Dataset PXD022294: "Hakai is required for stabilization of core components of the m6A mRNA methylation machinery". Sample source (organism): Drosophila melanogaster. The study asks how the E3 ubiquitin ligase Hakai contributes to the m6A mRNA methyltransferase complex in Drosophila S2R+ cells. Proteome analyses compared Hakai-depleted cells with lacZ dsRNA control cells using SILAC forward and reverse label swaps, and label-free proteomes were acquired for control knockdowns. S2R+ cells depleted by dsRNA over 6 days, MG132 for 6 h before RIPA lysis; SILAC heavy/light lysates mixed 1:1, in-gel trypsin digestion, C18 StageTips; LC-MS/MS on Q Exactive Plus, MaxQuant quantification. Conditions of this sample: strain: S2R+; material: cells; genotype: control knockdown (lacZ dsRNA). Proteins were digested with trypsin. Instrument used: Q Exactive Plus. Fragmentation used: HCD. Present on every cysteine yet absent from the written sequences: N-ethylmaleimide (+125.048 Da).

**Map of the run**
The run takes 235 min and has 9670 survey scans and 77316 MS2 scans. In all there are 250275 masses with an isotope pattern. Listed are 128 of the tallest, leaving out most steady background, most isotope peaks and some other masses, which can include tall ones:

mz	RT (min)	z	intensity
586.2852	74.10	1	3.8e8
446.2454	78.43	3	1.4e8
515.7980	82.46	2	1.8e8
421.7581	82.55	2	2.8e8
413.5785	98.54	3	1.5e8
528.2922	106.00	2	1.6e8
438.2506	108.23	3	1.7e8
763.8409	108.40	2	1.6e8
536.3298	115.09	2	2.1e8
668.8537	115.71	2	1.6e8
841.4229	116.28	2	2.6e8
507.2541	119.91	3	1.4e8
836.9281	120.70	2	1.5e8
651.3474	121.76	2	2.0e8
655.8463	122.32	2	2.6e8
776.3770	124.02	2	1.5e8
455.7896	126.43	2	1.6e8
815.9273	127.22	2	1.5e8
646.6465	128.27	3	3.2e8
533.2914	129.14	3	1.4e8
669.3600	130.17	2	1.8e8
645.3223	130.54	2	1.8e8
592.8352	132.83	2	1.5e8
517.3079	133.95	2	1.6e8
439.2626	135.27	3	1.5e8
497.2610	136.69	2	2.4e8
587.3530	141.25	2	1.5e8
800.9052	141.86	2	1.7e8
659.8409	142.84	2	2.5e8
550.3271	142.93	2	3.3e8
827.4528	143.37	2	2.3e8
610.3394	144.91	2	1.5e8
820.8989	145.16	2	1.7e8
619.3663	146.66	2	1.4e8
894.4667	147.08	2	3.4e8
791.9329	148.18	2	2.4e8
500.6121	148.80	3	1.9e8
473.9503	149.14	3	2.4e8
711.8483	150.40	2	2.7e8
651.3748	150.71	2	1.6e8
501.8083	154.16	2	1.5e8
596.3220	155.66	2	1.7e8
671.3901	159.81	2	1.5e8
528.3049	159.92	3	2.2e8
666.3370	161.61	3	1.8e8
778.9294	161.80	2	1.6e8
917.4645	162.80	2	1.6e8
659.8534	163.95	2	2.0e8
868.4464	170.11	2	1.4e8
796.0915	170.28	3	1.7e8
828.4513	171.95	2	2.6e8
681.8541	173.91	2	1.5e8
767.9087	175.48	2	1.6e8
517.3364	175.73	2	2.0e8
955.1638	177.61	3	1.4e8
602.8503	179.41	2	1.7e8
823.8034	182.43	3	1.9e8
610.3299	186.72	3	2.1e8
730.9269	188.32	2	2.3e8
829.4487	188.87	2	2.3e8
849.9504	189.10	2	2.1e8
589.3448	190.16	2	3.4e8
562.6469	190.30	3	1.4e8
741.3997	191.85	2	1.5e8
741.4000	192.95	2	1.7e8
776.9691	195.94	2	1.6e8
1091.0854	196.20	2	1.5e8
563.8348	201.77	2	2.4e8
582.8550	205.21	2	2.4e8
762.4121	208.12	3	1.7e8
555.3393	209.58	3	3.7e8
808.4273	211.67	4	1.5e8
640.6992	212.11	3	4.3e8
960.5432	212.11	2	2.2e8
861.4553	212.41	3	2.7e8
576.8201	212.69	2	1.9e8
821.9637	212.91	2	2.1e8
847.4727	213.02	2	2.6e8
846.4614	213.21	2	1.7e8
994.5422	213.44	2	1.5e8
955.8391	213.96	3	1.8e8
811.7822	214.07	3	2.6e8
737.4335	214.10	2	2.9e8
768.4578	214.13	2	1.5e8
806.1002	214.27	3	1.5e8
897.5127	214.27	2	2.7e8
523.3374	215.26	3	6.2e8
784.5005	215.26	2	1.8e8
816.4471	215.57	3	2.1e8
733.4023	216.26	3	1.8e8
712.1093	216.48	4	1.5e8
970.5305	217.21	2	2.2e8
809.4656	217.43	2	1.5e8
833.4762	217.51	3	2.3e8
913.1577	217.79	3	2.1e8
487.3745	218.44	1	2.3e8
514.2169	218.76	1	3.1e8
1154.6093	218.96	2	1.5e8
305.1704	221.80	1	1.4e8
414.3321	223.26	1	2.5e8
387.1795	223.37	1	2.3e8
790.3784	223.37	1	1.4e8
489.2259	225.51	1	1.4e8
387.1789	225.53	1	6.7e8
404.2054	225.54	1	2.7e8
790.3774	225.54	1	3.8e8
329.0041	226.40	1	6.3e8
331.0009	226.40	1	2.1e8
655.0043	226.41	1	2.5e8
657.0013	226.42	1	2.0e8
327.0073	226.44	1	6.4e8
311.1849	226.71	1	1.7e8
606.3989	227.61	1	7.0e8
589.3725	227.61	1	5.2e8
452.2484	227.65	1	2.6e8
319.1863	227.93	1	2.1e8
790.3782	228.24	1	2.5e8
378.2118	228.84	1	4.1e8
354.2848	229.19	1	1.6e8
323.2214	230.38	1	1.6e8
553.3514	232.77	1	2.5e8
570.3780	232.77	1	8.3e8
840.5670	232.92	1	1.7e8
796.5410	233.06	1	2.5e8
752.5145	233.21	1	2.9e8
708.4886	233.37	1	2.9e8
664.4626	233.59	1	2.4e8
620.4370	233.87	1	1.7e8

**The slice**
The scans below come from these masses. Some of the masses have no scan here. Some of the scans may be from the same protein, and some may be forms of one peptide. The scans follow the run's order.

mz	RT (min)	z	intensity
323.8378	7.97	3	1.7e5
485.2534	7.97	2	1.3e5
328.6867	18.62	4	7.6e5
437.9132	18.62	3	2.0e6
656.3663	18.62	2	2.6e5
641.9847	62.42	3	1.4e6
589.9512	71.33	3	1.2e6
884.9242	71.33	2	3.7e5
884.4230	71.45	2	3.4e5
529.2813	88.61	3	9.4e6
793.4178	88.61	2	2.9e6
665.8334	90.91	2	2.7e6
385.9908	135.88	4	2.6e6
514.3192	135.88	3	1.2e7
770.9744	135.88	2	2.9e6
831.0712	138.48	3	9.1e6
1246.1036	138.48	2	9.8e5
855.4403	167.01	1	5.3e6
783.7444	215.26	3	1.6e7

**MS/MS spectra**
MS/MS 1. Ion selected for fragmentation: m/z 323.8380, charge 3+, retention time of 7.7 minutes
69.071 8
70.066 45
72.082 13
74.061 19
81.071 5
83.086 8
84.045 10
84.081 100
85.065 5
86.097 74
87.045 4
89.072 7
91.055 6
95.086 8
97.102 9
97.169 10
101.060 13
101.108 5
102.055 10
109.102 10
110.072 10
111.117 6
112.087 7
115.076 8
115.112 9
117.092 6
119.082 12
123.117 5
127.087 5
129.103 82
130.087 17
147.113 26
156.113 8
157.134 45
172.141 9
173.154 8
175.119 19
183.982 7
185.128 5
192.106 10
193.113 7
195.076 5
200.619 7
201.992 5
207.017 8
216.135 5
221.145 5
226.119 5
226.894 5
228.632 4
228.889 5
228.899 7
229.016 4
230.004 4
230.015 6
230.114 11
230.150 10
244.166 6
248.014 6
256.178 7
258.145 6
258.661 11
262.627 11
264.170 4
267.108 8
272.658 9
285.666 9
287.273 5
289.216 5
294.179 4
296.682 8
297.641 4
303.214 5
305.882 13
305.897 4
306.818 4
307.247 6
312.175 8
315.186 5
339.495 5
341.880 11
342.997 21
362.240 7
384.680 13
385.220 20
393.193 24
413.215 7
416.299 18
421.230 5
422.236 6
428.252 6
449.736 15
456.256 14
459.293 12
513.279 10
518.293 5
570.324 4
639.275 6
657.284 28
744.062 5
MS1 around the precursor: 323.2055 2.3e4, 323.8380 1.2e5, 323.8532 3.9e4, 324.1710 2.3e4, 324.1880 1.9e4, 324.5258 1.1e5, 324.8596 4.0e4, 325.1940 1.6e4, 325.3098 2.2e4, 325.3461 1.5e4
Annotated peaks: [(84.081, "Imm-K-NH3"), (129.103, "y1-H2O"), (86.097, "Imm-L/I"), (157.134, "a2"), (657.284, "y5"), (147.113, "y1"), (393.193, "y6++"), (74.061, "y1++"), (130.087, "y1-NH3"), (449.736, "y7++"), (384.680, "y6-NH3++"), (262.627, "y4-H2O++"), (110.072, "Imm-H"), (102.055, "Imm-E"), (84.045, "Imm-E-H2O"), (413.215, "y3"), (428.252, "b4"), (639.275, "y5-H2O"), (258.145, "y2-H2O"), (101.108, "Imm-K"), (185.128, "b2")]
ID: ALKDEHEK
Assignment confidence: firm
From: Nucleoprotein TPR (Mgtor, A1Z8P9)
Probably co-isolated: RVEAGPSKK (3+), giving b2 256.178, y3 362.240, b3 385.220, b4 456.256, y4 459.293, b5 513.279

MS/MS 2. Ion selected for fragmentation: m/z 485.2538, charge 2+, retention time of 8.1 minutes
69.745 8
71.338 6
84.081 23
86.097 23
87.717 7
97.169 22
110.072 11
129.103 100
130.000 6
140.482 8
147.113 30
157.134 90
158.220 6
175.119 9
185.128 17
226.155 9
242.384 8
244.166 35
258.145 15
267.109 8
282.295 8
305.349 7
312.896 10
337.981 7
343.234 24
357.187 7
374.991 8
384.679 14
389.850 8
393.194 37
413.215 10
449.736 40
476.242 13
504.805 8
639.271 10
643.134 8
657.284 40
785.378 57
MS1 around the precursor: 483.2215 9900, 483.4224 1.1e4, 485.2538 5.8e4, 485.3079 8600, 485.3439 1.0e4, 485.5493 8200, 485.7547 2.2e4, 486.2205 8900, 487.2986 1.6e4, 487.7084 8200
The same neutral mass as scan 1, in a different charge state and at about the same time. The peaks in common include scan 1's b2, y1, y3, y5, y6++ and y7++.
Annotated peaks: [(129.103, "y1-H2O"), (157.134, "a2"), (785.378, "y6"), (449.736, "y7++"), (657.284, "y5"), (393.194, "y6++"), (147.113, "y1"), (84.081, "Imm-K-NH3"), (86.097, "Imm-L/I"), (185.128, "b2"), (258.145, "y2-H2O"), (384.679, "y6-NH3++"), (110.072, "Imm-H"), (413.215, "y3"), (639.271, "y5-H2O"), (267.109, "internal EH")]
ID: ALKDEHEK
Assignment confidence: firm
From: Nucleoprotein TPR (Mgtor, A1Z8P9)

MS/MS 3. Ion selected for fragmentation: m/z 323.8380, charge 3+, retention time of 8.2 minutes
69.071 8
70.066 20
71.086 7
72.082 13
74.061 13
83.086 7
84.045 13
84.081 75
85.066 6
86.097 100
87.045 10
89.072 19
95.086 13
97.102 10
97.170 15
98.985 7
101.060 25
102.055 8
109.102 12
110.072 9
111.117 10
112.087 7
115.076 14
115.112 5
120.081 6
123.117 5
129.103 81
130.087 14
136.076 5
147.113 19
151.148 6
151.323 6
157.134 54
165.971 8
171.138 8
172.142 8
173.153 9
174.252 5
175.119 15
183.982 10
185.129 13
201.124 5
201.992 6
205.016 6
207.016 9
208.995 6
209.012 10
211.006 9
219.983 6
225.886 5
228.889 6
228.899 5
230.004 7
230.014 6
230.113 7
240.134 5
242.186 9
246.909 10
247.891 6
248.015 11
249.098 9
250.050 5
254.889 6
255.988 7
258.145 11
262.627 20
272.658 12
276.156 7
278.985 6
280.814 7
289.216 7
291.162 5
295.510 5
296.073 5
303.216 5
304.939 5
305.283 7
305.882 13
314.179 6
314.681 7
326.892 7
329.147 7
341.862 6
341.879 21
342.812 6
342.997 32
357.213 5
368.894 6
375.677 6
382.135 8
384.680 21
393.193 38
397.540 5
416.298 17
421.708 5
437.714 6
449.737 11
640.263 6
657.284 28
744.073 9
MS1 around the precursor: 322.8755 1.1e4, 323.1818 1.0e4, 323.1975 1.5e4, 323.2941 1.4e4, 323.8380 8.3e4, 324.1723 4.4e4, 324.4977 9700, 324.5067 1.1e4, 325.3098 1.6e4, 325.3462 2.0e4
Same precursor as scan 1 and at about the same time. The peaks in common include scan 1's b2, y1, y1++, y5, y6++ and y7++.
Annotated peaks: [(86.097, "Imm-L/I"), (129.103, "y1-H2O"), (84.081, "Imm-K-NH3"), (157.134, "a2"), (393.193, "y6++"), (657.284, "y5"), (384.680, "y6-NH3++"), (262.627, "y4-H2O++"), (147.113, "y1"), (130.087, "y1-NH3"), (185.129, "b2"), (74.061, "y1++"), (84.045, "Imm-E-H2O"), (449.737, "y7++"), (258.145, "y2-H2O"), (110.072, "Imm-H"), (382.135, "internal DEH"), (102.055, "Imm-E"), (329.147, "y5++"), (276.156, "y2"), (640.263, "y5-NH3"), (357.213, "internal LKD")]
ID: ALKDEHEK
Assignment confidence: firm
From: Nucleoprotein TPR (Mgtor, A1Z8P9)

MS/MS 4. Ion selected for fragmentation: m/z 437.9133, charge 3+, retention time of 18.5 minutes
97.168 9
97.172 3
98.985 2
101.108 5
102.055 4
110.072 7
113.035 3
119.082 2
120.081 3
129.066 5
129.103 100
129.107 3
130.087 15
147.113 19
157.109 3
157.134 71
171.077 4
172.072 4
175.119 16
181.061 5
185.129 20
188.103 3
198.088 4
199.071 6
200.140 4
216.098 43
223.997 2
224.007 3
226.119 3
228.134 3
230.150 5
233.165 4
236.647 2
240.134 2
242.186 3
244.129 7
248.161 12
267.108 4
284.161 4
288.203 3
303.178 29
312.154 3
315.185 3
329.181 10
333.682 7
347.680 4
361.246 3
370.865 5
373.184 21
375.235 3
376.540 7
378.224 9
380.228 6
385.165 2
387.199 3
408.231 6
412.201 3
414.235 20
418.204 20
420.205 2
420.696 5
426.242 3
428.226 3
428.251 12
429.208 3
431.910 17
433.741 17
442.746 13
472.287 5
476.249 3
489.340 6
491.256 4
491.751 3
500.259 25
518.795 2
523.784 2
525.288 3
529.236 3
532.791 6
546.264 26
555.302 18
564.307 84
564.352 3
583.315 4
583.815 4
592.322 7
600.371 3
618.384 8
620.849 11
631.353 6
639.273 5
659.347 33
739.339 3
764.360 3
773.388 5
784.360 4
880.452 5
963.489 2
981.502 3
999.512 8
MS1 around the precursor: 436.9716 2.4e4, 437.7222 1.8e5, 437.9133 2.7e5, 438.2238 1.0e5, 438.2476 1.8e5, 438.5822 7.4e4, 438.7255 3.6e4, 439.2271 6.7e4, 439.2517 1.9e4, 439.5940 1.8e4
Against scan 2, this peptide measures about 342.23 Da heavier. Shared peaks include that scan's b2 and y1. Moved by the same mass, divided by the ion's charge: scan 2's y5 to 999.512 (y8 here), y6++ to 564.307 (y9++ here), y7++ to 620.849 (y10++ here).
Annotated peaks: [(129.103, "y1-H2O"), (564.307, "y9++"), (157.134, "a2"), (500.259, "y8++"), (414.235, "y10+++"), (185.129, "b2"), (147.113, "y1"), (555.302, "y9-H2O++"), (431.910, "parent-H2O+++"), (433.741, "y7-H2O++"), (130.087, "y1-NH3"), (442.746, "y7++"), (428.251, "b4"), (248.161, "y2"), (620.849, "y10++"), (378.224, "y6++"), (618.384, "y5"), (999.512, "y8"), (110.072, "Imm-H"), (244.129, "internal KD"), (376.540, "y9+++"), (532.791, "b9++"), (489.340, "y4"), (230.150, "y2-H2O"), (101.108, "Imm-K"), (347.680, "b6++"), (583.815, "b10++ M+1"), (267.108, "internal EH"), (491.256, "y8-H2O++"), (102.055, "Imm-E"), (583.315, "b10++"), (412.201, "b7++"), (361.246, "y3"), (600.371, "y5-H2O"), (242.186, "internal LK"), (981.502, "y8-H2O"), (476.249, "b8++"), (491.751, "y8-NH3++"), (523.784, "b9-H2O++")]
ID: ALKDEHEKITK
Assignment confidence: firm
From: Nucleoprotein TPR (Mgtor, A1Z8P9)
Probably co-isolated: TNLQDQR (2+), giving y1 175.119, b2 216.098, y2 303.178, b3 329.181, y3 418.204, y4 546.264, y5 659.347, y6 773.388

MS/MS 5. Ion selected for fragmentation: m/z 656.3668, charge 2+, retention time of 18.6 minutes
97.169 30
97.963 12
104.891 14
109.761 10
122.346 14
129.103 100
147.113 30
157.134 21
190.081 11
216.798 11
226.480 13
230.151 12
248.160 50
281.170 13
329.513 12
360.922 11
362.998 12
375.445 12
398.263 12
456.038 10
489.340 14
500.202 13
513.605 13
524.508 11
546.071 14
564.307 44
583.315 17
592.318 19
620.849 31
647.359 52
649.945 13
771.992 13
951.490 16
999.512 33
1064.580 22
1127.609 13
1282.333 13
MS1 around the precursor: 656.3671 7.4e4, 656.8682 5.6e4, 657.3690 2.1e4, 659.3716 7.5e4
The same neutral mass as scan 4, at another charge and at about the same time. Recurring here: that scan's b10++, y1, y2, y4, y8, y9++ and y10++.
Annotated peaks: [(129.103, "y1-H2O"), (647.359, "parent-H2O++"), (248.160, "y2"), (564.307, "y9++"), (999.512, "y8"), (620.849, "y10++"), (147.113, "y1"), (1064.580, "b9"), (157.134, "a2"), (583.315, "b10++"), (951.490, "b8"), (489.340, "y4"), (1127.609, "y9"), (230.151, "y2-H2O")]
ID: ALKDEHEKITK
Assignment confidence: firm
From: Nucleoprotein TPR (Mgtor, A1Z8P9)

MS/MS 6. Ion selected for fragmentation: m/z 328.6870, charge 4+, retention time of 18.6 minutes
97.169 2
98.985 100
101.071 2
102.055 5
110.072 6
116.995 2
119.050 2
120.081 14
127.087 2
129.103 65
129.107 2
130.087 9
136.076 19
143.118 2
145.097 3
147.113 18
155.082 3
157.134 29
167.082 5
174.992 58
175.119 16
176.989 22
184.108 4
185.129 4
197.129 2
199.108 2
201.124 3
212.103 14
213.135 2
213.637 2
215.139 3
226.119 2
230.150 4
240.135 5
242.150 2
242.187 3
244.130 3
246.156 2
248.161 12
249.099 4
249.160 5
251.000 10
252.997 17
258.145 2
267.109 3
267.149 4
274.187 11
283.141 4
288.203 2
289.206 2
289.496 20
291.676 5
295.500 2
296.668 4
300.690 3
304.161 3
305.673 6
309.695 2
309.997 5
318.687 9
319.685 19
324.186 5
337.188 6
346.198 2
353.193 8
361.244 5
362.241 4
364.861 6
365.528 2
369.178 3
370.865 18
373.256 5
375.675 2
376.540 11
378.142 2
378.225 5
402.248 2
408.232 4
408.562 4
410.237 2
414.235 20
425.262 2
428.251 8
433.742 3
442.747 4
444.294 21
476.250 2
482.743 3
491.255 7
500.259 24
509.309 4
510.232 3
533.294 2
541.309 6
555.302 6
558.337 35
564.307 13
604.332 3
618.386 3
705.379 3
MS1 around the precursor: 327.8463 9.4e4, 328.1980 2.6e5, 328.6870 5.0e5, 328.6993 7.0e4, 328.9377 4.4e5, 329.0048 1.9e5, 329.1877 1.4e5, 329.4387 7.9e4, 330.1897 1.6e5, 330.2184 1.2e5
The same neutral mass as scan 5, in a different charge state and at about the same time. Recurring here: that scan's y1, y2 and y9++.
Annotated peaks: [(129.103, "y1-H2O"), (157.134, "a2"), (500.259, "y8++"), (414.235, "y10+++"), (147.113, "y1"), (564.307, "y9++"), (248.161, "y2"), (376.540, "y9+++"), (130.087, "y1-NH3"), (428.251, "b4"), (491.255, "y8-H2O++"), (110.072, "Imm-H"), (555.302, "y9-H2O++"), (378.225, "y6++"), (324.186, "parent-H2O++++"), (361.244, "y3"), (102.055, "Imm-E"), (185.129, "b2"), (442.747, "y7++"), (230.150, "y2-H2O"), (433.742, "y7-H2O++"), (300.690, "y5-H2O++"), (510.232, "internal KDEH"), (618.386, "y5"), (295.500, "y7+++"), (410.237, "b4-H2O"), (309.695, "y5++"), (476.250, "b8++")]
ID: ALKDEHEKITK
Assignment confidence: firm
From: Nucleoprotein TPR (Mgtor, A1Z8P9)

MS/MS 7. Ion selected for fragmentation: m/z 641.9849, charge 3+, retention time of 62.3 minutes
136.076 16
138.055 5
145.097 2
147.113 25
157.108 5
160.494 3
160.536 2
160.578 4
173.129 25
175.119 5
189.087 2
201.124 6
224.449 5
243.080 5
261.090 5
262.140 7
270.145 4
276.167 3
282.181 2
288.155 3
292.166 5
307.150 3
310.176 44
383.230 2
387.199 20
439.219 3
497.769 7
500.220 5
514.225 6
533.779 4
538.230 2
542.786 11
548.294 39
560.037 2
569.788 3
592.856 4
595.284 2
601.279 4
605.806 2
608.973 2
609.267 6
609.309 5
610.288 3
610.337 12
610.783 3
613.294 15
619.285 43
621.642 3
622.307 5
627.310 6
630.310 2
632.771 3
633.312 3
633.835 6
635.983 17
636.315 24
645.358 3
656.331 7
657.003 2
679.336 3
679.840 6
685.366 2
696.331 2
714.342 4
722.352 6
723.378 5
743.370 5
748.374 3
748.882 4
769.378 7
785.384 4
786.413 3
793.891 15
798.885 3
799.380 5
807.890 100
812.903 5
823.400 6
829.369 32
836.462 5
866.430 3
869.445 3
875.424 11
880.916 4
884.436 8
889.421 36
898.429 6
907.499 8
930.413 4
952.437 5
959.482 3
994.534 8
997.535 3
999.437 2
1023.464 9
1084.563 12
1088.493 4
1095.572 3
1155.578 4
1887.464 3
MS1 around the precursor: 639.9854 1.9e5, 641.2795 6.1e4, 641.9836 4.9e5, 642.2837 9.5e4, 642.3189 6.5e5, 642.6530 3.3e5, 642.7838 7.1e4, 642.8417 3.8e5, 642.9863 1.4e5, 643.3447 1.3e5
Annotated peaks: [(807.890, "b14++"), (310.176, "y2"), (548.294, "y9++"), (889.421, "b15++"), (829.369, "b7"), (147.113, "y1"), (636.315, "parent-NH3+++"), (387.199, "b3"), (635.983, "parent-H2O+++"), (136.076, "Imm-Y"), (613.294, "b5"), (875.424, "y15-H2O++"), (907.499, "y7"), (994.534, "y8"), (656.331, "y11++"), (497.769, "y8++"), (769.378, "y13++"), (743.370, "b13++"), (799.380, "b14-NH3++"), (723.378, "y5"), (292.166, "y2-H2O"), (500.220, "b9-H2O++"), (836.462, "y6"), (1088.493, "b10"), (880.916, "b15-NH3++"), (930.413, "b8"), (714.342, "b6"), (1095.572, "y9"), (798.885, "b14-H2O++"), (439.219, "y3"), (307.150, "b5++"), (679.336, "b12++"), (595.284, "b5-H2O"), (696.331, "b6-H2O"), (605.806, "y10++"), (999.437, "b9-H2O"), (189.087, "internal TS")]
ID: RTEPETDTSAIRQEYK
Assignment confidence: firm
From: Nucleoprotein TPR (Mgtor, A1Z8P9)
Probably co-isolated: SISIEIKHDDK (2+), giving b2 201.124, y2 262.140, b3 288.155, y4 514.225, y8 997.535, y9 1084.563

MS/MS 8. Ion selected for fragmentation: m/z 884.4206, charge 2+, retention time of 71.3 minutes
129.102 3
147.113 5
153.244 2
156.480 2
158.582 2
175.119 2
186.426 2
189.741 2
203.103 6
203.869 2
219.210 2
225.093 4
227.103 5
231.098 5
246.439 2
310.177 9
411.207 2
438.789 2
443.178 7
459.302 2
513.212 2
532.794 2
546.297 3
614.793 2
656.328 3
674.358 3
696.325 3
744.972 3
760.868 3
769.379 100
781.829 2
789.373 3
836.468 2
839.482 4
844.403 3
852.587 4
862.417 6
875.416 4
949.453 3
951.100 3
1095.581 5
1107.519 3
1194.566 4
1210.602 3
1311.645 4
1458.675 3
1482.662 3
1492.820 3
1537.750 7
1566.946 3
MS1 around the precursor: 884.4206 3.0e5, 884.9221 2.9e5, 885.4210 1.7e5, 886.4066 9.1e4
Relative to scan 7, the neutral mass is about 156.11 Da lighter. Recurring here: that scan's y1, y2, y6, y9, y11++ and y13++. Shifted by that mass: scan 7's b3 to 231.098 (b2 here).
Annotated peaks: [(769.379, "y13++"), (310.177, "y2"), (443.178, "internal PETD"), (1537.750, "y13"), (203.103, "a2"), (231.098, "b2"), (227.103, "internal EP"), (1095.581, "y9"), (147.113, "y1"), (1311.645, "y11"), (875.416, "parent-H2O++"), (1210.602, "y10"), (656.328, "y11++"), (129.102, "y1-H2O"), (1458.675, "b13"), (760.868, "y13-NH3++"), (836.468, "y6")]
ID: TEPETDTSAIRQEYK
Assignment confidence: firm
From: Nucleoprotein TPR (Mgtor, A1Z8P9)

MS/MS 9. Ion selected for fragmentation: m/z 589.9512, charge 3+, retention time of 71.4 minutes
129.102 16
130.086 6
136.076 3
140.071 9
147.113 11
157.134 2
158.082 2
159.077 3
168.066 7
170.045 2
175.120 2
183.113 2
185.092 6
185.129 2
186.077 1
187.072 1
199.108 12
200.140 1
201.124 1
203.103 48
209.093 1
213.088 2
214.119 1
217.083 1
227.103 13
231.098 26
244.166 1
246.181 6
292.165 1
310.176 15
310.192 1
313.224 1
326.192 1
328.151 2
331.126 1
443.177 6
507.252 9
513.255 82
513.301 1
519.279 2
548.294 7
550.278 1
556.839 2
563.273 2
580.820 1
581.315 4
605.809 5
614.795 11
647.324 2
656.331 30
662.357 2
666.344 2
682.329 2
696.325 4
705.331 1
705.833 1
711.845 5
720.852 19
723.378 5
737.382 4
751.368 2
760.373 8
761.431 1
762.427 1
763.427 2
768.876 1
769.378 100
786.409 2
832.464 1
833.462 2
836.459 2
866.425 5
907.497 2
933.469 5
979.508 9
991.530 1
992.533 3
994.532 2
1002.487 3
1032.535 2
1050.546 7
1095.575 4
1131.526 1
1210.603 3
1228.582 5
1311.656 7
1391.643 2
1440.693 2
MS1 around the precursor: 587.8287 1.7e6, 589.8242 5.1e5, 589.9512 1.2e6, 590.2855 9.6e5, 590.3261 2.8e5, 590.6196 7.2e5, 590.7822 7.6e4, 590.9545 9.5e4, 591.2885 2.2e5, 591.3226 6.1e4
Same neutral mass as scan 8, in a different charge state and at about the same time. Shared peaks include that scan's y1, y2, y6, y9, y10, y11, y11++ and y13++.
Annotated peaks: [(769.378, "y13++"), (513.255, "y13+++"), (203.103, "a2"), (656.331, "y11++"), (231.098, "b2"), (720.852, "y12++"), (129.102, "y1-H2O"), (310.176, "y2"), (227.103, "internal EP"), (199.108, "internal EP-CO"), (147.113, "y1"), (760.373, "y13-H2O++"), (548.294, "y9++"), (1311.656, "y11"), (443.177, "internal PETD"), (130.086, "y1-NH3"), (711.845, "y12-H2O++"), (723.378, "y5"), (605.809, "y10++"), (1095.575, "y9"), (136.076, "Imm-Y"), (1210.603, "y10"), (159.077, "internal SA"), (213.088, "b2-H2O"), (328.151, "b3"), (994.532, "y8"), (157.134, "internal AI-CO"), (836.459, "y6"), (185.129, "internal AI"), (907.497, "y7"), (1440.693, "y12"), (647.324, "y11-H2O++"), (217.083, "internal TD"), (209.093, "internal EP-H2O"), (292.165, "y2-H2O")]
ID: TEPETDTSAIRQEYK
Assignment confidence: firm
From: Nucleoprotein TPR (Mgtor, A1Z8P9)

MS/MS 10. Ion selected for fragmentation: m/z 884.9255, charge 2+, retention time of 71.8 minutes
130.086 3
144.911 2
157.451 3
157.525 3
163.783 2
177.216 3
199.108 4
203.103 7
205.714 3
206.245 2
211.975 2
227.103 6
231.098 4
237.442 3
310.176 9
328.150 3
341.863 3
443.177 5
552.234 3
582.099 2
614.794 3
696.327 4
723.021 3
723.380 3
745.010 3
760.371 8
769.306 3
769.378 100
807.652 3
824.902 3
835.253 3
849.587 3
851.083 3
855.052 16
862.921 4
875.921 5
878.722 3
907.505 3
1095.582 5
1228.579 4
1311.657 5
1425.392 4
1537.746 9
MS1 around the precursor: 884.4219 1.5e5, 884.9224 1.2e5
Annotated peaks: [(769.378, "y13++"), (310.176, "y2"), (1537.746, "y13"), (760.371, "y13-H2O++"), (203.103, "a2"), (227.103, "internal EP"), (443.177, "internal PETD"), (1311.657, "y11"), (1095.582, "y9"), (231.098, "b2"), (199.108, "internal EP-CO"), (723.380, "y5"), (907.505, "y7"), (824.902, "y14-H2O++"), (130.086, "y1-NH3"), (328.150, "b3")]
ID: TEPETDTSAIRQEYK as its M+1 isotope
Assignment confidence: firm
From: Nucleoprotein TPR (Mgtor, A1Z8P9)

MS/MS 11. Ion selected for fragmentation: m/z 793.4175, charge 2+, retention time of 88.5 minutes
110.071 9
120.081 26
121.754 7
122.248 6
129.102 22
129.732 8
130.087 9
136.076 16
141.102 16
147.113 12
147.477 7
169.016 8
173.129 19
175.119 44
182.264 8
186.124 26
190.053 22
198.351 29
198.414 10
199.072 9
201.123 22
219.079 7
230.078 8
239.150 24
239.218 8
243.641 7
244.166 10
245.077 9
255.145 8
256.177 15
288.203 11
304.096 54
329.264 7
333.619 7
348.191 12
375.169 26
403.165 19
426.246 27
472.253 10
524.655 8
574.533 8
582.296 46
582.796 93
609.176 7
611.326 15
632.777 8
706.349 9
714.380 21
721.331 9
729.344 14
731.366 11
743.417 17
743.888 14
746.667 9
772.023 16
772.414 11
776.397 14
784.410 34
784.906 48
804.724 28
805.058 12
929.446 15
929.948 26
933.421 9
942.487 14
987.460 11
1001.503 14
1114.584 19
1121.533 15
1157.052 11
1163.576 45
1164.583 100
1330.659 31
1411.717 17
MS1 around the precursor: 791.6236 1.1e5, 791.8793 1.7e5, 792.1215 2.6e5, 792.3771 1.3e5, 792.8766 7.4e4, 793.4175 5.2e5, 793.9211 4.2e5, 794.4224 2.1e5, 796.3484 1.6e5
Annotated peaks: [(784.906, "parent-NH3++"), (175.119, "y1"), (784.410, "parent-H2O++"), (1330.659, "y11"), (239.150, "b2-NH3"), (714.380, "b6"), (1114.584, "y9"), (743.417, "y6"), (1411.717, "b12"), (256.177, "b2"), (1001.503, "y8"), (942.487, "b8"), (743.888, "y12++"), (288.203, "y2"), (472.253, "b4")]
ID: VRSELEEVNNQLR
Assignment confidence: firm
From: Nucleoprotein TPR (Mgtor, A1Z8P9)

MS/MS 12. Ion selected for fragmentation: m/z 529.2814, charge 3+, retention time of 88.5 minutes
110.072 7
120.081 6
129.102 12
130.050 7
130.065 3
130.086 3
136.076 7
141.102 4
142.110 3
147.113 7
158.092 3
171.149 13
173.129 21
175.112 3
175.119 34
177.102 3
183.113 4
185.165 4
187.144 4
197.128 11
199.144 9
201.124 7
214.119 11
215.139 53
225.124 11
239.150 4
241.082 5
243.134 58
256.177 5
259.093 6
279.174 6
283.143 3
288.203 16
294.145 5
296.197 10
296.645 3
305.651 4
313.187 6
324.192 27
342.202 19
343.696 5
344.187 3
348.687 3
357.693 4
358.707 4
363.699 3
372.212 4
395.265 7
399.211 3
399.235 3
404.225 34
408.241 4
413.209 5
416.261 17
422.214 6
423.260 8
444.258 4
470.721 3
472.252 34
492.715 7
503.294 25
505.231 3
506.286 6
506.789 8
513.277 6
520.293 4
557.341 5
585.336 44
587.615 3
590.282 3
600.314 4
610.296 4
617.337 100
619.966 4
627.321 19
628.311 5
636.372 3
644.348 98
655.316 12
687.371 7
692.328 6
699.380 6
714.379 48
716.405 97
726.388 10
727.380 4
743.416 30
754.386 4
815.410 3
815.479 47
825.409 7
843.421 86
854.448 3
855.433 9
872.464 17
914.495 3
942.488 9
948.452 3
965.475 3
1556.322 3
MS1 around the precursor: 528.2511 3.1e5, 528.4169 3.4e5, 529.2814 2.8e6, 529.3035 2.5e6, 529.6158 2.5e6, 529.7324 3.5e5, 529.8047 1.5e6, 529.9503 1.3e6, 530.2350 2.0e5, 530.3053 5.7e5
Same neutral mass as scan 11, in a different charge state and at about the same time. Recurring here: scan 11's b2, b4, b6, b8, y1, y2 and y6.
Annotated peaks: [(644.348, "y5"), (843.421, "b7"), (714.379, "b6"), (585.336, "b5"), (175.119, "y1"), (472.252, "b4"), (743.416, "y6"), (627.321, "y5-NH3"), (872.464, "y7"), (416.261, "y3"), (288.203, "y2"), (726.388, "y6-NH3"), (855.433, "y7-NH3"), (942.488, "b8"), (825.409, "b7-H2O"), (422.214, "b7++"), (513.277, "y4-NH3"), (120.081, "b2-NH3++"), (256.177, "b2"), (413.209, "b7-H2O++"), (557.341, "a5"), (357.693, "b6++"), (239.150, "b2-NH3"), (444.258, "a4"), (372.212, "y6++"), (854.448, "y7-H2O"), (914.495, "a8"), (363.699, "y6-NH3++"), (158.092, "y1-NH3"), (348.687, "b6-H2O++"), (399.235, "y3-NH3")]
ID: VRSELEEVNNQLR
Assignment confidence: firm
From: Nucleoprotein TPR (Mgtor, A1Z8P9)

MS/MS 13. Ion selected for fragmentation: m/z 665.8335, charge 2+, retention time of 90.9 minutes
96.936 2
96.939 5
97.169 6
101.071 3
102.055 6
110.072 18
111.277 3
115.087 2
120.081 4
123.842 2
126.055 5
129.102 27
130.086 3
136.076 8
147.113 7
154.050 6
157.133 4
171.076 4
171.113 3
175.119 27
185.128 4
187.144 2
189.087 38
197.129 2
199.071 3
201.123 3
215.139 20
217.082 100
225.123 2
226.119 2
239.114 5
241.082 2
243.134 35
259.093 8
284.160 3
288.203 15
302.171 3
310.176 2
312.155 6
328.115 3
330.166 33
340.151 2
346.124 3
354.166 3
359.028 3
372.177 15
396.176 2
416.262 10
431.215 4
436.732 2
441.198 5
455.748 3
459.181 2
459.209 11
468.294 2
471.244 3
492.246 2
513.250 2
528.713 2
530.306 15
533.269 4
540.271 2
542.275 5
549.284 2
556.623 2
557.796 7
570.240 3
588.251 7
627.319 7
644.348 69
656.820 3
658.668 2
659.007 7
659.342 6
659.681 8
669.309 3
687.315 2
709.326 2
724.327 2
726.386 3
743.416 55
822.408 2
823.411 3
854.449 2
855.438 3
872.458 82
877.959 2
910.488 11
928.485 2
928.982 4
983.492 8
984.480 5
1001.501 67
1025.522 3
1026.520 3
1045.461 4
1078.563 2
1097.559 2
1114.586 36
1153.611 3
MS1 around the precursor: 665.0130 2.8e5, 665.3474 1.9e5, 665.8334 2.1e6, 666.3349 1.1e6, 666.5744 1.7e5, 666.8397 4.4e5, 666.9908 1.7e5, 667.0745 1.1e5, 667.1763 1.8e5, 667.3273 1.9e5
Compared with scan 11, the neutral mass is about 255.17 Da lighter. The peaks in common include that scan's y1, y2, y6, y8 and y9. Shifted by that mass: that scan's b4 to 217.082 (b2 here), b6 to 459.209 (b4 here), b8 to 687.315 (b6 here).
Annotated peaks: [(217.082, "b2"), (872.458, "y7"), (644.348, "y5"), (1001.501, "y8"), (743.416, "y6"), (189.087, "a2"), (1114.586, "y9"), (243.134, "internal EL"), (330.166, "b3"), (175.119, "y1"), (215.139, "internal EL-CO"), (530.306, "y4"), (288.203, "y2"), (372.177, "internal ELE"), (459.209, "b4"), (416.262, "y3"), (983.492, "y8-H2O"), (259.093, "internal EE"), (557.796, "y9++"), (627.319, "y5-NH3"), (588.251, "b5"), (102.055, "Imm-E"), (312.155, "b3-H2O"), (441.198, "b4-H2O"), (984.480, "y8-NH3"), (431.215, "a4"), (855.438, "y7-NH3"), (199.071, "b2-H2O"), (354.166, "internal ELE-H2O"), (669.309, "b6-H2O"), (302.171, "a3"), (570.240, "b5-H2O"), (471.244, "internal LEEV"), (101.071, "Imm-Q"), (726.386, "y6-NH3"), (225.123, "internal EL-H2O"), (549.284, "y9-NH3++"), (1097.559, "y9-NH3"), (687.315, "b6"), (436.732, "y7++"), (241.082, "internal EE-H2O"), (492.246, "y8-H2O++"), (854.449, "y7-H2O")]
ID: SELEEVNNQLR
Assignment confidence: firm
From: Nucleoprotein TPR (Mgtor, A1Z8P9)

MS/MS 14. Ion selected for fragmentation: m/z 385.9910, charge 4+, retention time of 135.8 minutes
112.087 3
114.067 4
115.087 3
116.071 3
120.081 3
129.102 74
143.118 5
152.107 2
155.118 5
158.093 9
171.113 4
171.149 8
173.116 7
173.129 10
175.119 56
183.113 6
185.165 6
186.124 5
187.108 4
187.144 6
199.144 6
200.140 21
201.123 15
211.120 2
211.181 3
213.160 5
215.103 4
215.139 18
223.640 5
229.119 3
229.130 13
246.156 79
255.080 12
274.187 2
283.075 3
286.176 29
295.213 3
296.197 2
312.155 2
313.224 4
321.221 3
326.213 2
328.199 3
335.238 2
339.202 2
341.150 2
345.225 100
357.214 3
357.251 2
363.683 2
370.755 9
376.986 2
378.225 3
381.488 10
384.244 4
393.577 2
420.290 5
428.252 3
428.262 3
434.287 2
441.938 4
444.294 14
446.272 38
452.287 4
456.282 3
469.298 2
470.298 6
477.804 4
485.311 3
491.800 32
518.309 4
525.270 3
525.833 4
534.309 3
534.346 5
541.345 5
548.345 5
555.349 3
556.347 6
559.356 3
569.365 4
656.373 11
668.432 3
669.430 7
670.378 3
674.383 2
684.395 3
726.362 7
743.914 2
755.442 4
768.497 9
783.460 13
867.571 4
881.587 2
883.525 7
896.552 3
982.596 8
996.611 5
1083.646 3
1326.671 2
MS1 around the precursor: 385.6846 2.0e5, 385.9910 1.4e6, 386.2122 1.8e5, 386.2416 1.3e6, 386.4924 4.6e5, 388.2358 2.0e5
Annotated peaks: [(345.225, "y3"), (246.156, "y2"), (175.119, "y1"), (446.272, "y4"), (491.800, "b9++"), (200.140, "b2"), (215.139, "internal LT"), (201.123, "internal TV"), (229.130, "y2-NH3"), (656.373, "y6-H2O"), (173.129, "internal TV-CO"), (381.488, "parent-H2O++++"), (158.093, "y1-NH3"), (768.497, "b7"), (982.596, "b9"), (171.149, "internal VV-CO"), (669.430, "b6"), (173.116, "y3++"), (199.144, "internal VV"), (556.347, "b5"), (470.298, "internal LDKL"), (185.165, "internal LV-CO"), (183.113, "b2-NH3"), (187.144, "internal LT-CO"), (143.118, "internal VA-CO"), (213.160, "internal LV"), (541.345, "y5-H2O"), (223.640, "y4++"), (548.345, "b10++"), (867.571, "b8"), (215.103, "internal VD"), (171.113, "internal VA"), (313.224, "b3"), (755.442, "y7-H2O"), (187.108, "internal VD-CO"), (378.225, "y7-H2O++"), (295.213, "b3-H2O"), (357.214, "internal KLD"), (112.087, "Imm-R-NH3"), (456.282, "b13+++"), (328.199, "b9+++"), (559.356, "y5"), (229.119, "internal LD"), (485.311, "internal KLDK"), (428.252, "b4"), (428.262, "y4-H2O"), (296.197, "b3-NH3"), (434.287, "b8++"), (326.213, "b6-H2O++"), (674.383, "y6")]
ID: AKLDKLVVDLTVAR
Assignment confidence: firm
From: Nucleoprotein TPR (Mgtor, A1Z8P9)

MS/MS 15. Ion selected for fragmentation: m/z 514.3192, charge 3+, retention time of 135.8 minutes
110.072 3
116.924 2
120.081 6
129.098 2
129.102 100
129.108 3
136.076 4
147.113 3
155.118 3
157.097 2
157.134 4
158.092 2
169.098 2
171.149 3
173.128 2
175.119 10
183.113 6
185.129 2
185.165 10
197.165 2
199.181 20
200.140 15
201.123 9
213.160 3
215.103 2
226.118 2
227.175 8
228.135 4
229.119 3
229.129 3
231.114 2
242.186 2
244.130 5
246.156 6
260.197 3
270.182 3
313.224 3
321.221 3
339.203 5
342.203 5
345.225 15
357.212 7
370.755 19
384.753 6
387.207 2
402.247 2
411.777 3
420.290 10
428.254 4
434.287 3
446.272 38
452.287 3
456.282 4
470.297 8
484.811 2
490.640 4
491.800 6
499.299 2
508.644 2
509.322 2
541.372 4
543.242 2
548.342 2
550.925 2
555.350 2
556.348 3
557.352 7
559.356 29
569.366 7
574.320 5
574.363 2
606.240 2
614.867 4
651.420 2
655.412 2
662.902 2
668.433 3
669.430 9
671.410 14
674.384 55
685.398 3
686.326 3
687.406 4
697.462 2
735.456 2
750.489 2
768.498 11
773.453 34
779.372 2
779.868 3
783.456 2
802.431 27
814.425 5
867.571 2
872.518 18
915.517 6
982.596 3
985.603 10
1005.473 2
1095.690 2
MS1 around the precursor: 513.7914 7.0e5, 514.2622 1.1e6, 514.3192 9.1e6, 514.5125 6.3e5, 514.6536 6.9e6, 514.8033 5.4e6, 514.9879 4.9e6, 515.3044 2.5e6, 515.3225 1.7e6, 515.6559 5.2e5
The same neutral mass as scan 14, at another charge and at about the same time. Shared peaks include that scan's b9++, b10++, y1, y2, y3, y4, y5 and y6.
Annotated peaks: [(674.384, "y6"), (446.272, "y4"), (773.453, "y7"), (559.356, "y5"), (872.518, "y8"), (200.140, "b2"), (345.225, "y3"), (671.410, "y12++"), (768.498, "b7"), (985.603, "y9"), (175.119, "y1"), (185.165, "internal LV-CO"), (669.430, "b6"), (201.123, "internal TV"), (470.297, "internal LDKL"), (357.212, "internal KLD"), (557.352, "y10++"), (183.113, "b2-NH3"), (491.800, "b9++"), (384.753, "b7++"), (246.156, "y2"), (244.130, "internal DK"), (428.254, "b4"), (490.640, "y13+++"), (614.867, "y11++"), (456.282, "internal DKLV"), (313.224, "b3"), (556.348, "b5"), (213.160, "internal LV"), (229.129, "y2-NH3"), (229.119, "internal LD"), (982.596, "b9"), (434.287, "b8++"), (173.128, "internal TV-CO"), (548.342, "b10++"), (215.103, "internal VD"), (651.420, "b6-H2O"), (242.186, "internal KL"), (750.489, "b7-H2O"), (867.571, "b8"), (662.902, "y12-NH3++"), (735.456, "y13++"), (158.092, "y1-NH3"), (508.644, "parent-NH3+++")]
ID: AKLDKLVVDLTVAR
Assignment confidence: firm
From: Nucleoprotein TPR (Mgtor, A1Z8P9)
Probably co-isolated: ILDLAQDLK (2+), giving y1 147.113, b2 227.175, y2 260.197, b3 342.203, y5 574.320, y6 687.406, y7 802.431, y8 915.517

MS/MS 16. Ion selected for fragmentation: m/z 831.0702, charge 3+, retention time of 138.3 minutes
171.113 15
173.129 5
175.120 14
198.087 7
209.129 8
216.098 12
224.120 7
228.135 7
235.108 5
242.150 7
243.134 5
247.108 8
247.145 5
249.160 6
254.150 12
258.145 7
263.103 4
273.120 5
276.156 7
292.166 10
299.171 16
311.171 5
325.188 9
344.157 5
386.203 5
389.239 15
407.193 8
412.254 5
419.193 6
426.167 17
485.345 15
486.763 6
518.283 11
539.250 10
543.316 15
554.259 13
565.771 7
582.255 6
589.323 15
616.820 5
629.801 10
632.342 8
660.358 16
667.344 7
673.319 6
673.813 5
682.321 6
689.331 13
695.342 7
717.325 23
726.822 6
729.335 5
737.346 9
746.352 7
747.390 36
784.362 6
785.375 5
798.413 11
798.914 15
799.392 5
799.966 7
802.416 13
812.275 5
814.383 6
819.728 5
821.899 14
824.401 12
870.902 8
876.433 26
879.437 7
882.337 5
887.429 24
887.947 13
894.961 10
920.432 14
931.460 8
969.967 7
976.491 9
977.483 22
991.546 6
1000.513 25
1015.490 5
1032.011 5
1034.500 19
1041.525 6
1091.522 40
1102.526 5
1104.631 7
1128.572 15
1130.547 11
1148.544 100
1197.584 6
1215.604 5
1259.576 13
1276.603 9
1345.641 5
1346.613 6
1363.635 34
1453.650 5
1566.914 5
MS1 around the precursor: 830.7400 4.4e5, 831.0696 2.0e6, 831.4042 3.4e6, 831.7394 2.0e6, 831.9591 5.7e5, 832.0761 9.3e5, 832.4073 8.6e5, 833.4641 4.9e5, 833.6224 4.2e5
Annotated peaks: [(1148.544, "y12"), (1091.522, "y11"), (747.390, "y7"), (1363.635, "y14"), (876.433, "y8"), (1000.513, "b8"), (887.429, "b7"), (717.325, "b5"), (977.483, "y9"), (1034.500, "y10"), (426.167, "internal DFY"), (660.358, "y6"), (389.239, "y3"), (589.323, "y5"), (1128.572, "b9"), (554.259, "b4"), (1259.576, "y13-NH3"), (689.331, "a5"), (887.947, "y18++"), (216.098, "internal QS"), (518.283, "y4"), (539.250, "internal DFYI"), (629.801, "y13-H2O++"), (292.166, "b2"), (1276.603, "y13"), (737.346, "y15-H2O++"), (407.193, "b3"), (198.087, "internal QS-H2O"), (258.145, "y2-H2O"), (879.437, "y18-NH3++"), (276.156, "y2"), (565.771, "y12-H2O++"), (242.150, "internal LQ"), (746.352, "y15++"), (682.321, "y14++"), (673.319, "y14-H2O++"), (1346.613, "y14-NH3"), (1215.604, "b10"), (243.134, "internal EL"), (386.203, "internal GLQS"), (344.157, "internal QSQ"), (799.392, "b15-H2O++"), (673.813, "y14-NH3++"), (273.120, "internal SQG"), (235.108, "internal DF-CO"), (412.254, "internal IGLQ"), (263.103, "internal DF")]
ID: YKDFYIGLQSQGGGTESAAELEK
Assignment confidence: firm
From: Nucleoprotein TPR (Mgtor, A1Z8P9)
Probably co-isolated: LGQM(+15.99)ILDYEVPLKK (2+), giving b2 171.113, b3 299.171, y4 485.345, y8 991.546, y9 1104.631

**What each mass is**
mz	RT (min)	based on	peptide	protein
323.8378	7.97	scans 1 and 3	ALKDEHEK	Mgtor
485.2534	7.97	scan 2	ALKDEHEK	Mgtor
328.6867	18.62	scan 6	ALKDEHEKITK	Mgtor
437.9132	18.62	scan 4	ALKDEHEKITK	Mgtor
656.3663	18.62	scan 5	ALKDEHEKITK	Mgtor
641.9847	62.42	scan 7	RTEPETDTSAIRQEYK	Mgtor
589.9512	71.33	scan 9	TEPETDTSAIRQEYK	Mgtor
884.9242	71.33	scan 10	TEPETDTSAIRQEYK as its M+1 isotope	Mgtor
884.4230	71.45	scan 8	TEPETDTSAIRQEYK	Mgtor
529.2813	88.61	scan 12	VRSELEEVNNQLR	Mgtor
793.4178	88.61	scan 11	VRSELEEVNNQLR	Mgtor
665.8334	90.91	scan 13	SELEEVNNQLR	Mgtor
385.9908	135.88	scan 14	AKLDKLVVDLTVAR	Mgtor
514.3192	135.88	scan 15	AKLDKLVVDLTVAR	Mgtor
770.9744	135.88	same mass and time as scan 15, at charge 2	AKLDKLVVDLTVAR	Mgtor
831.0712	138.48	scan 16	YKDFYIGLQSQGGGTESAAELEK	Mgtor
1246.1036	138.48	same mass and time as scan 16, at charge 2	YKDFYIGLQSQGGGTESAAELEK	Mgtor
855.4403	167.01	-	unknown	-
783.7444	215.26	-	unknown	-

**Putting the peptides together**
- Scans 1, 2, 3, 4, 5, 6, 7, 8, 9, 10, 11, 12, 13, 14, 15 and 16: 8 peptides of Nucleoprotein TPR (Mgtor, A1Z8P9). These scans cover residues 1480-1526 and 1534-1563 of its 2346 residues.